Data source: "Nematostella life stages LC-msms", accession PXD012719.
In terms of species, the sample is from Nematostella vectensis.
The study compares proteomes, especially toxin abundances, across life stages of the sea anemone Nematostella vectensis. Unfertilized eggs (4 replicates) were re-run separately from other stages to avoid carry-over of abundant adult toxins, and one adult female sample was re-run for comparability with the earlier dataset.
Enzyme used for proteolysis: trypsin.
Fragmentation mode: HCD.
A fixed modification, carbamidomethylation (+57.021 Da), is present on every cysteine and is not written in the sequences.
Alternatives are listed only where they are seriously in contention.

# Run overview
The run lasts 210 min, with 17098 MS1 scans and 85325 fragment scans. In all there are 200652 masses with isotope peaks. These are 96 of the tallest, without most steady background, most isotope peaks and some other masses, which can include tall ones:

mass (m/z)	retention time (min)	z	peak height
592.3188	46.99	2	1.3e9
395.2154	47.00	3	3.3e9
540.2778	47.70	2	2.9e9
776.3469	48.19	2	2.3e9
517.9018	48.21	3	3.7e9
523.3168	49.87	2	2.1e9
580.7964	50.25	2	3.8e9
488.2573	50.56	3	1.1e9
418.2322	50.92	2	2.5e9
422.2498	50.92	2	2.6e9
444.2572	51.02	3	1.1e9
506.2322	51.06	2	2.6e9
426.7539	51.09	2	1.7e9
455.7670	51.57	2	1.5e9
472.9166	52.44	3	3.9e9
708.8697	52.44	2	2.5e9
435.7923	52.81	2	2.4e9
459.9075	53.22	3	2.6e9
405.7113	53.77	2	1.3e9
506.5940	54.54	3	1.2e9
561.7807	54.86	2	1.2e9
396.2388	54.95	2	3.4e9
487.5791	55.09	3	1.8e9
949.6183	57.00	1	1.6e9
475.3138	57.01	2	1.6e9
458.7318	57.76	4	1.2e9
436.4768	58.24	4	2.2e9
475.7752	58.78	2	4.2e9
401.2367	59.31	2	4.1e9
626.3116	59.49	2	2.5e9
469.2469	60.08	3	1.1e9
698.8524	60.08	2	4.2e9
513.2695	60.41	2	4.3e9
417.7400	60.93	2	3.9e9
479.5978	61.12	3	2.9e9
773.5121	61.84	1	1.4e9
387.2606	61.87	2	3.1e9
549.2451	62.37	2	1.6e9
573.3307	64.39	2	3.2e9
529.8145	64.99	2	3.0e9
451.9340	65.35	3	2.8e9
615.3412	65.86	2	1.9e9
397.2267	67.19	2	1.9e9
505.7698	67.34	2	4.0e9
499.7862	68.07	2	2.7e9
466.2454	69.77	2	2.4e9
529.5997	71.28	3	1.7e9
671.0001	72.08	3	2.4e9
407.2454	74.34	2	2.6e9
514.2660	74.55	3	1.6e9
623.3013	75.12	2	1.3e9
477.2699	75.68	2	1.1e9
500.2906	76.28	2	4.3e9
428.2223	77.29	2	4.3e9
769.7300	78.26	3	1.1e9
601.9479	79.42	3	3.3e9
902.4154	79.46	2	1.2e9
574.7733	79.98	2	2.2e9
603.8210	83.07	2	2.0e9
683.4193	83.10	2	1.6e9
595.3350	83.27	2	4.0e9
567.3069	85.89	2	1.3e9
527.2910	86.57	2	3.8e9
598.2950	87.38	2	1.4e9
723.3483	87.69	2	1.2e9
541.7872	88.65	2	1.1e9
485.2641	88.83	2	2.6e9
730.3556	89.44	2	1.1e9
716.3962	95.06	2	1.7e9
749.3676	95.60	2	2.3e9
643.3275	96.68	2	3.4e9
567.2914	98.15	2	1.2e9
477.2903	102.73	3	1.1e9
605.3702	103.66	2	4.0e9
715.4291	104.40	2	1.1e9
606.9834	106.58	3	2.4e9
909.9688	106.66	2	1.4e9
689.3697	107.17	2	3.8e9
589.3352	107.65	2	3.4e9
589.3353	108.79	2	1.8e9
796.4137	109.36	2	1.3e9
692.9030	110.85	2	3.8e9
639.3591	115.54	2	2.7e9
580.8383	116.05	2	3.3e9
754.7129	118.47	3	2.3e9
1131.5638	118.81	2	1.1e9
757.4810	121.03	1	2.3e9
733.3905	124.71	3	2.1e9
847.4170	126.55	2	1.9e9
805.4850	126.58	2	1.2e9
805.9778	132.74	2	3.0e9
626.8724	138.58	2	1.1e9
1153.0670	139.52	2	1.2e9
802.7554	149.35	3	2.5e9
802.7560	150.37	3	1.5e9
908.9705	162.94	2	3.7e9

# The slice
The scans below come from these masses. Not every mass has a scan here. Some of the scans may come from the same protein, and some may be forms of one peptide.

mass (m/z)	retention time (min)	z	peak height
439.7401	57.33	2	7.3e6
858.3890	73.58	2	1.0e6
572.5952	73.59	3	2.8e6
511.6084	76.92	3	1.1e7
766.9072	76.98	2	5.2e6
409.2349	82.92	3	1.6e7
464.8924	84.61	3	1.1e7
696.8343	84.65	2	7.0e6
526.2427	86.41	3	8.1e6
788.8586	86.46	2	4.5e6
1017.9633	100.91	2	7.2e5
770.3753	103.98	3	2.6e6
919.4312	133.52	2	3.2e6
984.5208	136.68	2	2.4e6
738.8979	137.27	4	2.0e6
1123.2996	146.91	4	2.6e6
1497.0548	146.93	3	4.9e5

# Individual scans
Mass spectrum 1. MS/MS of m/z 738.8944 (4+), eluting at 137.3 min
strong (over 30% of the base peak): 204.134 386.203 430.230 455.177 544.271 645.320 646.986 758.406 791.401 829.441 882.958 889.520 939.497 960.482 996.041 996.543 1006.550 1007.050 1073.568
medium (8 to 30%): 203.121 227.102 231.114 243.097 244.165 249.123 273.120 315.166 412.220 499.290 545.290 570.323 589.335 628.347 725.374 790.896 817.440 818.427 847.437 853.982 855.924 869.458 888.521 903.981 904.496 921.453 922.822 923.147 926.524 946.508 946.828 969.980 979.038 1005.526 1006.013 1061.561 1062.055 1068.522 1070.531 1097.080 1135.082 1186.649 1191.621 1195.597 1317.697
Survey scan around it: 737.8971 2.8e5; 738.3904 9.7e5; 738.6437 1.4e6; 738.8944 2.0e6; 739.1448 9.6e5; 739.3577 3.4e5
Putative peptide: IASNIALKEGWLAEHMLIMALTNPEGK via the M+2 peak [0.99]
Protein: phosphoenolpyruvate carboxykinase (GTP) (NEMVEDRAFT_v1g103590, A7S418)
Fragment ions:
204.134 y2
430.230 y4
544.271 y5
645.320 y6
758.406 y7
829.441 y8
960.482 y9
1073.568 y10
1186.649 y11
1317.697 y12
1006.013 y18²⁺
1070.531 y19²⁺
922.822 y25³⁺
386.203 b4
499.290 b5
570.323 b6
817.440 b15²⁺
545.290 b15³⁺
882.958 b16²⁺
939.497 b17²⁺
996.041 b18²⁺
1061.561 b19²⁺
1097.080 b20²⁺
315.166 y3-H2O
412.220 y4-H2O
244.165 a3
227.102 PE internal
273.120 ASN internal
996.543 b18²⁺ iso1
1062.055 b19²⁺ iso1

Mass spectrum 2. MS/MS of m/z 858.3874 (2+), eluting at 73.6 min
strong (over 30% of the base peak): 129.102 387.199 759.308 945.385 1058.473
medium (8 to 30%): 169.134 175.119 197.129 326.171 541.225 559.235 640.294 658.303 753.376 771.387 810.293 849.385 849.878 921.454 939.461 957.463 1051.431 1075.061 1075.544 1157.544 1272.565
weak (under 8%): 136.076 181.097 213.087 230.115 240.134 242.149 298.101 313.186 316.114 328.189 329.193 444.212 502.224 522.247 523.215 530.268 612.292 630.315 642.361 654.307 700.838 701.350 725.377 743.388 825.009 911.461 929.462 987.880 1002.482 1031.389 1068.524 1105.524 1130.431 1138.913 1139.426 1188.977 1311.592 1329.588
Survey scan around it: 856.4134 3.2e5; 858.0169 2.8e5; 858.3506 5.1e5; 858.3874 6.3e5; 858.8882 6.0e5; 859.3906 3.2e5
Putative peptide: EGEKDVLWPCDPDR [0.99]
Protein: phosphoenolpyruvate carboxykinase (GTP) (NEMVEDRAFT_v1g103590, A7S418)
Fragment ions:
175.119 y1
387.199 y3
502.224 y4
759.308 y6
945.385 y7
1058.473 y8
1157.544 y9
1272.565 y10
700.838 y11²⁺
316.114 b3
444.212 b4
559.235 b5
658.303 b6
771.387 b7
957.463 b8
1329.588 b11
298.101 b3-H2O
541.225 b5-H2O
640.294 b6-H2O
753.376 b7-H2O
939.461 b8-H2O
743.388 a7
849.385 p-H2O²⁺
849.878 p-NH3²⁺
213.087 DP internal
328.189 DVL internal

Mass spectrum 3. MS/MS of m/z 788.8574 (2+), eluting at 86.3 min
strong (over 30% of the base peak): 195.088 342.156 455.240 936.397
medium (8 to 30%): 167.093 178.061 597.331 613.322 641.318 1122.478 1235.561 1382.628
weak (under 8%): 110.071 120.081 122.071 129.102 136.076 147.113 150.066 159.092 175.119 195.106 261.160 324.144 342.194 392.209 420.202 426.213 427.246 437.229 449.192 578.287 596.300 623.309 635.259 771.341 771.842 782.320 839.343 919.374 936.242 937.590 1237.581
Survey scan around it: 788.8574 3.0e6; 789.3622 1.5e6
Putative peptide: GHFLWPGFGENCR [0.99]
Protein: phosphoenolpyruvate carboxykinase (GTP) (NEMVEDRAFT_v1g103590, A7S418)
Fragment ions:
175.119 y1
449.192 y3
635.259 y5
782.320 y6
839.343 y7
936.397 y8
1122.478 y9
1235.561 y10
1382.628 y11
195.088 b2
342.156 b3
455.240 b4
641.318 b5
919.374 y8-NH3
324.144 b3-H2O
437.229 b4-H2O
623.309 b5-H2O
167.093 a2
427.246 a4
613.322 a5
261.160 FL internal
110.071 imm(H)
120.081 imm(F)
159.092 imm(W)

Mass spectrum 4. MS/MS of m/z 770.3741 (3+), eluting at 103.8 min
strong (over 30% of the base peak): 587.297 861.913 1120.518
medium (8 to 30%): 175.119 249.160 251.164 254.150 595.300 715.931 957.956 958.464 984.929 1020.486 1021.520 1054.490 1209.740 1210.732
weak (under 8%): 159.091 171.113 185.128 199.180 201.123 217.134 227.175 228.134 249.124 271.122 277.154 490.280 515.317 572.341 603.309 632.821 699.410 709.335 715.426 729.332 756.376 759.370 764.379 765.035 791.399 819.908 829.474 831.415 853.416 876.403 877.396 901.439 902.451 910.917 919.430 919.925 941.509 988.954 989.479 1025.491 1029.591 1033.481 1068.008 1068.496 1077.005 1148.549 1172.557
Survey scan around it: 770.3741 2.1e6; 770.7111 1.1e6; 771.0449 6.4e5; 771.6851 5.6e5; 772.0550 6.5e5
Putative peptide: AIMRDPFAMRPFFGYNYGR [0.99]
Protein: phosphoenolpyruvate carboxykinase (GTP) (NEMVEDRAFT_v1g103590, A7S418)
Fragment ions:
175.119 y1
729.332 y6
876.403 y7
1120.518 y9
861.913 y14²⁺
919.430 y15²⁺
185.128 b2
587.297 b5
831.415 b7
902.451 b8
1033.481 b9
595.300 b10²⁺
957.956 b16²⁺
1068.008 b18²⁺
910.917 y15-NH3²⁺
988.954 y16-NH3²⁺
1054.490 y17-NH3²⁺
1172.557 b10-NH3
764.379 p-H2O³⁺
603.309 PFAMR internal
958.464 b16²⁺ iso1

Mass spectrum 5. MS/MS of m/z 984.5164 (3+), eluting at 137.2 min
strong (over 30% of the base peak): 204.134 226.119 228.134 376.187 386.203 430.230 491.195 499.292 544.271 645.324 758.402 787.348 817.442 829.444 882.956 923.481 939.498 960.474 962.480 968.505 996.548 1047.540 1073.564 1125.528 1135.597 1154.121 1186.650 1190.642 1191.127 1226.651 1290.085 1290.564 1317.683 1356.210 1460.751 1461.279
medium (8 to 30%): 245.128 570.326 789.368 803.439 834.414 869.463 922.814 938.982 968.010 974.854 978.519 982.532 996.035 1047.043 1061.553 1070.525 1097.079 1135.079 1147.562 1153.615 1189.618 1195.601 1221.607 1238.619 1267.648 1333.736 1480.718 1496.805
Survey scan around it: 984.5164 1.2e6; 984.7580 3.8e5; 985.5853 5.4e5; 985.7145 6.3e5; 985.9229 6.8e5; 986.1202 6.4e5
Putative peptide: IASNIALKEGWLAEHMLIMALTNPEGK via the M+1 peak [0.90]
Protein: phosphoenolpyruvate carboxykinase (GTP) (NEMVEDRAFT_v1g103590, A7S418)
Fragment ions:
204.134 y2
430.230 y4
544.271 y5
645.324 y6
758.402 y7
829.444 y8
960.474 y9
1073.564 y10
1186.650 y11
1317.683 y12
1070.525 y19²⁺
1191.127 y21²⁺
1226.651 y22²⁺
922.814 y25³⁺
386.203 b4
499.292 b5
570.326 b6
1496.805 b14
817.442 b15²⁺
882.956 b16²⁺
939.498 b17²⁺
996.035 b18²⁺
1061.553 b19²⁺
1097.079 b20²⁺
1153.615 b21²⁺
968.505 y17-H2O²⁺
978.519 p-NH3³⁺
228.134 NI internal
1154.121 b21²⁺ iso1

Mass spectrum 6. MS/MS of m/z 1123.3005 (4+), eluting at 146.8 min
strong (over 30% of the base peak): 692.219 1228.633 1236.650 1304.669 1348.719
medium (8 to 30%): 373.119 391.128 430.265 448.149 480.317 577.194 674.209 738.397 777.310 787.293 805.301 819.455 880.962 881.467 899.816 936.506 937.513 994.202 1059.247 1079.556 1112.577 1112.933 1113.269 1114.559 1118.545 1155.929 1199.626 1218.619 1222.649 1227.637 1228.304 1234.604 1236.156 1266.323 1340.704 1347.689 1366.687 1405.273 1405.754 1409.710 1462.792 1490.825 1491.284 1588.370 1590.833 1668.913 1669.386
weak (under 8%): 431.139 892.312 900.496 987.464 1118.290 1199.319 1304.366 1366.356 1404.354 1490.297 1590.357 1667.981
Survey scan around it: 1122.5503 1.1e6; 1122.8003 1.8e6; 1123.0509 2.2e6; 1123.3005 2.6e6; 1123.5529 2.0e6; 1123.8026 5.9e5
Putative peptide: CTEGEDISMECPVGLIPKPGTLNLDGLDKINWDELFSVPK via the M+3 peak [0.90]
Protein: phosphoenolpyruvate carboxykinase (GTP) (NEMVEDRAFT_v1g103590, A7S418)
Fragment ions:
430.265 y4
819.455 y7
1234.604 y10
1347.689 y11
738.397 y12²⁺
1590.833 y13
880.962 y15²⁺
1236.156 y22²⁺
1348.719 y24²⁺
1405.273 y25²⁺
1490.297 y27²⁺
1588.370 y29²⁺
1059.247 y29³⁺
1112.577 y30³⁺
1228.304 y33³⁺
1366.356 y37³⁺
391.128 b3
448.149 b4
577.194 b5
692.219 b6
805.301 b7
1227.637 y22-NH3²⁺
373.119 b3-H2O
674.209 b6-H2O
787.293 b7-H2O
777.310 a7
1118.290 p-NH3⁴⁺
431.139 EGED internal
480.317 PVGLI internal
881.467 y15²⁺ iso1
1118.545 p-NH3⁴⁺ iso1
1228.633 y33³⁺ iso1
1236.650 y22²⁺ iso1
1366.687 y37³⁺ iso1

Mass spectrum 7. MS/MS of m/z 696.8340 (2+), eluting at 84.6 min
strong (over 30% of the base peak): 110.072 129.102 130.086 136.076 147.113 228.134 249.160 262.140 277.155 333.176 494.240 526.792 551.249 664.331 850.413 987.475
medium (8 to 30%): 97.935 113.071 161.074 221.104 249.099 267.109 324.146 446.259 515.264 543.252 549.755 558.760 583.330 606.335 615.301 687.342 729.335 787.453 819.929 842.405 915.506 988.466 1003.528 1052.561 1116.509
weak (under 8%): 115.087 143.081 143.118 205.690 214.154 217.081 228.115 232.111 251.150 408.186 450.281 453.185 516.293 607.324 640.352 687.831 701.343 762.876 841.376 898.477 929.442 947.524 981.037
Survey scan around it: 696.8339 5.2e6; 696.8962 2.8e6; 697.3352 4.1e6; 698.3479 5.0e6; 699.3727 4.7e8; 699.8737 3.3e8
Putative peptide: YLEHWLSMADK [0.99]
Protein: phosphoenolpyruvate carboxykinase (GTP) (NEMVEDRAFT_v1g103590, A7S418)
Fragment ions:
147.113 y1
262.140 y2
333.176 y3
551.249 y5
664.331 y6
850.413 y7
987.475 y8
494.240 y8²⁺
1116.509 y9
558.760 y9²⁺
615.301 y10²⁺
277.155 b2
543.252 b4
729.335 b5
929.442 b7
129.102 y1-H2O
130.086 y1-NH3
549.755 y9-H2O²⁺
249.160 a2
515.264 a4
701.343 a5
687.831 p-H2O²⁺
249.099 EH-H2O internal
267.109 EH internal
324.146 HW internal
453.185 EHW internal
110.072 imm(H)
136.076 imm(Y)

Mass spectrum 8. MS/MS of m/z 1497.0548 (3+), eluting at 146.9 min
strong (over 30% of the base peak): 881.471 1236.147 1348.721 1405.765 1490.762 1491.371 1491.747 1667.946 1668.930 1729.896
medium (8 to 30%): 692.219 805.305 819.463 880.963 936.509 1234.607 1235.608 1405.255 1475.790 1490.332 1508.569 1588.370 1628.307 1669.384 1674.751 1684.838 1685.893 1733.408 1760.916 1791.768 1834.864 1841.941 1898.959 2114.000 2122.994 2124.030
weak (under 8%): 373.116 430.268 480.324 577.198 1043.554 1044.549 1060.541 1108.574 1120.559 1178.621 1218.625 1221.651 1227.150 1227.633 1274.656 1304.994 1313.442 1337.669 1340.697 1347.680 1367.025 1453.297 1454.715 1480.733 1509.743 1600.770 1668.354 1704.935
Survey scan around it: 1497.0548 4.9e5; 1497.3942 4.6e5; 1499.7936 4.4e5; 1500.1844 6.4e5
Putative peptide: CTEGEDISMECPVGLIPKPGTLNLDGLDKINWDELFSVPK via the M+2 peak [0.90]
Protein: phosphoenolpyruvate carboxykinase (GTP) (NEMVEDRAFT_v1g103590, A7S418)
Fragment ions:
430.268 y4
819.463 y7
1120.559 y9
1234.607 y10
1347.680 y11
1475.790 y12
1760.916 y15
880.963 y15²⁺
1108.574 y19²⁺
1236.147 y22²⁺
1348.721 y24²⁺
1405.255 y25²⁺
1490.332 y27²⁺
1588.370 y29²⁺
1841.941 y33²⁺
577.198 b5
692.219 b6
805.305 b7
1508.569 b13
1791.768 b16
1834.864 b33²⁺
1685.893 y14-H2O
1178.621 y21-H2O²⁺
1227.150 y22-H2O²⁺
1227.633 y22-NH3²⁺
1453.297 y26-NH3²⁺
373.116 b3-H2O
881.471 y15²⁺ iso1
1235.608 y10 iso1
1405.765 y25²⁺ iso1

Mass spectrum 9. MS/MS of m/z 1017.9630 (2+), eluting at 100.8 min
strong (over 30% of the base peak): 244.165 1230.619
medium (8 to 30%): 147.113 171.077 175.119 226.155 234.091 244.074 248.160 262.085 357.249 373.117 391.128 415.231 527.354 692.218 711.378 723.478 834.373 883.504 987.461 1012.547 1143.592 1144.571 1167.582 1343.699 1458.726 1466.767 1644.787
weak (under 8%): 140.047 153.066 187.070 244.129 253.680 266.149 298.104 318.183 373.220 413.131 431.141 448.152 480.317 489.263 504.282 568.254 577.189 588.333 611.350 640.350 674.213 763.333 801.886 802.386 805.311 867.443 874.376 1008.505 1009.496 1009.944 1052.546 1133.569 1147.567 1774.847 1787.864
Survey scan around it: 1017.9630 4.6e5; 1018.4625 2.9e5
Putative peptide: CTEGEDISMECPVGLIPK [0.99]
Protein: phosphoenolpyruvate carboxykinase (GTP) (NEMVEDRAFT_v1g103590, A7S418)
Fragment ions:
147.113 y1
244.165 y2
357.249 y3
527.354 y5
723.478 y7
883.504 y8
1012.547 y9
1143.592 y10
1230.619 y11
1343.699 y12
1458.726 y13
1644.787 y15
262.085 b2
391.128 b3
448.152 b4
577.189 b5
692.218 b6
226.155 y2-H2O
244.074 b2-H2O
373.117 b3-H2O
674.213 b6-H2O
234.091 a2
187.070 EG internal
431.141 EGED internal
480.317 PVGLI internal

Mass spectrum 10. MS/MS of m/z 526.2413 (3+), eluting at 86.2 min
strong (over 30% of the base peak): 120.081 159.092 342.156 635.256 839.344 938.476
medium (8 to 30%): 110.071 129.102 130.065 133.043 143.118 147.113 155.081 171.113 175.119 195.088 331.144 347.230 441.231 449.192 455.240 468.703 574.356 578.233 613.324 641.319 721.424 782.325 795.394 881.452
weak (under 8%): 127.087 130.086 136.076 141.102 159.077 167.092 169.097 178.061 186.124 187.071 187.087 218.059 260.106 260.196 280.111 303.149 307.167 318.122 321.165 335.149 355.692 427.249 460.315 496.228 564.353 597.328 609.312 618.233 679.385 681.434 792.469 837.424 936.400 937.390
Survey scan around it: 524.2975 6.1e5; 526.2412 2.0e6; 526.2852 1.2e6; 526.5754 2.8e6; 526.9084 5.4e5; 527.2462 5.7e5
The same neutral mass as scan 3, at another charge and at about the same time. Shared peaks include that scan's b4, b5, y1, y3, y5, y6, y7 and y8.
Putative peptide: GHFLWPGFGENCR [0.99]
Protein: phosphoenolpyruvate carboxykinase (GTP) (NEMVEDRAFT_v1g103590, A7S418)
Fragment ions:
175.119 y1
335.149 y2
449.192 y3
578.233 y4
635.256 y5
782.325 y6
839.344 y7
936.400 y8
468.703 y8²⁺
195.088 b2
342.156 b3
455.240 b4
641.319 b5
321.165 b5²⁺
795.394 b7
318.122 y2-NH3
618.233 y5-NH3
167.092 a2
613.324 a5
127.087 PG-CO internal
155.081 PG internal
159.077 GE-CO internal
187.071 GE internal
110.071 imm(H)
120.081 imm(F)
133.043 imm(C(cam))
159.092 imm(W)

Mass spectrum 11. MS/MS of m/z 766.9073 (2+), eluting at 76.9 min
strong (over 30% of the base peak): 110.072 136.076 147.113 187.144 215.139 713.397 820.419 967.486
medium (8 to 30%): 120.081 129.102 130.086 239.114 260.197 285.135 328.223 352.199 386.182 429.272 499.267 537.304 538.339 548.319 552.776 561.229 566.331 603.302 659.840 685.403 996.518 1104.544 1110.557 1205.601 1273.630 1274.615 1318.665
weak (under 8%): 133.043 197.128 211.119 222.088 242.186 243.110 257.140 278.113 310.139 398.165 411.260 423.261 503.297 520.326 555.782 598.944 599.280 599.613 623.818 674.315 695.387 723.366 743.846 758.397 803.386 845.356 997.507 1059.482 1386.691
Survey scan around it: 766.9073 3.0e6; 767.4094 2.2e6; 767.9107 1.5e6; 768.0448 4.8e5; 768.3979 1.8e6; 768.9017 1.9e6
Putative peptide: TIITHFPADNYIK [0.99]
Protein: phosphoenolpyruvate carboxykinase (GTP) (NEMVEDRAFT_v1g103590, A7S418)
Fragment ions:
147.113 y1
260.197 y2
423.261 y3
537.304 y4
723.366 y6
820.419 y7
967.486 y8
1104.544 y9
552.776 y9²⁺
1205.601 y10
603.302 y10²⁺
1318.665 y11
659.840 y11²⁺
215.139 b2
328.223 b3
429.272 b4
566.331 b5
713.397 b6
996.518 b9
1110.557 b10
555.782 b10²⁺
1273.630 b11
1386.691 b12
129.102 y1-H2O
130.086 y1-NH3
242.186 y2-H2O
803.386 y7-NH3
197.128 b2-H2O
411.260 b4-H2O
548.319 b5-H2O
695.387 b6-H2O
187.144 a2
685.403 a6
758.397 p-NH3²⁺
211.119 TH-CO internal
239.114 TH internal
257.140 HF-CO internal
278.113 NY internal
285.135 HF internal
352.199 ITH internal
386.182 THF internal
398.165 PADN internal
499.267 ITHF internal
561.229 PADNY internal
674.315 PADNYI internal
110.072 imm(H)
120.081 imm(F)
136.076 imm(Y)

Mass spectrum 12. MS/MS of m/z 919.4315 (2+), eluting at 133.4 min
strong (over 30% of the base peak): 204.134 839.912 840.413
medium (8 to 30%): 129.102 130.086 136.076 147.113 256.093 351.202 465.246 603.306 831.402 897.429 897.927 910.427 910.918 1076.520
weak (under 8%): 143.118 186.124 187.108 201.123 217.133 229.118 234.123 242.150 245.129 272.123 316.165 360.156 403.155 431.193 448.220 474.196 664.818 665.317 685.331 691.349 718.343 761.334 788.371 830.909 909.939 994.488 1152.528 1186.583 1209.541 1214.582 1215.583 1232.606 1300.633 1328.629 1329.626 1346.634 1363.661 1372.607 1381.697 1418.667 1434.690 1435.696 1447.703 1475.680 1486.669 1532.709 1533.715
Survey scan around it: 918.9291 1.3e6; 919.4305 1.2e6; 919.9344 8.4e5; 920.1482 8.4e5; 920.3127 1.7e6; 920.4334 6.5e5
Putative peptide: DPFAMRPFFGYNYGR [0.85]; or another sequence or form [0.15]
Protein: phosphoenolpyruvate carboxykinase (GTP) (NEMVEDRAFT_v1g103590, A7S418)
Fragment ions:
360.156 b3
431.193 b4
718.343 b6
1329.626 b11
665.317 b11²⁺
910.427 p-H2O²⁺
910.918 p-NH3²⁺
136.076 imm(Y)

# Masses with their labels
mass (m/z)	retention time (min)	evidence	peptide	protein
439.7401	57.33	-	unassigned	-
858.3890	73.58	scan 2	EGEKDVLWPCDPDR	phosphoenolpyruvate carboxykinase (GTP) (A7S418)
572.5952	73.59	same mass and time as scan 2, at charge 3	EGEKDVLWPCDPDR	phosphoenolpyruvate carboxykinase (GTP) (A7S418)
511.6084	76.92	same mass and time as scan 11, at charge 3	TIITHFPADNYIK	phosphoenolpyruvate carboxykinase (GTP) (A7S418)
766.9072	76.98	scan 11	TIITHFPADNYIK	phosphoenolpyruvate carboxykinase (GTP) (A7S418)
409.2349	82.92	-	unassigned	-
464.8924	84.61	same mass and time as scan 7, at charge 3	YLEHWLSMADK	phosphoenolpyruvate carboxykinase (GTP) (A7S418)
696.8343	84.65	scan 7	YLEHWLSMADK	phosphoenolpyruvate carboxykinase (GTP) (A7S418)
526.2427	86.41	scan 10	GHFLWPGFGENCR	phosphoenolpyruvate carboxykinase (GTP) (A7S418)
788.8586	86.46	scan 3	GHFLWPGFGENCR	phosphoenolpyruvate carboxykinase (GTP) (A7S418)
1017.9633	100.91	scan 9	CTEGEDISMECPVGLIPK	phosphoenolpyruvate carboxykinase (GTP) (A7S418)
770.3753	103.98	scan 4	AIMRDPFAMRPFFGYNYGR	phosphoenolpyruvate carboxykinase (GTP) (A7S418)
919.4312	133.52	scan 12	DPFAMRPFFGYNYGR	phosphoenolpyruvate carboxykinase (GTP) (A7S418)
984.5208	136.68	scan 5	IASNIALKEGWLAEHMLIMALTNPEGK via the M+1 peak	phosphoenolpyruvate carboxykinase (GTP) (A7S418)
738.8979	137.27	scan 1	IASNIALKEGWLAEHMLIMALTNPEGK via the M+2 peak	phosphoenolpyruvate carboxykinase (GTP) (A7S418)
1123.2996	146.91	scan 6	CTEGEDISMECPVGLIPKPGTLNLDGLDKINWDELFSVPK via the M+3 peak	phosphoenolpyruvate carboxykinase (GTP) (A7S418)
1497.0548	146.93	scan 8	CTEGEDISMECPVGLIPKPGTLNLDGLDKINWDELFSVPK via the M+2 peak	phosphoenolpyruvate carboxykinase (GTP) (A7S418)

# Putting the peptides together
- Scans 1, 2, 3, 4, 5, 6, 7, 8, 9, 10, 11 and 12: 9 peptides of phosphoenolpyruvate carboxykinase (GTP) (NEMVEDRAFT_v1g103590, A7S418). These scans cover residues 199-225, 246-272, 470-499, 522-534 and 542-581 of its 622 residues.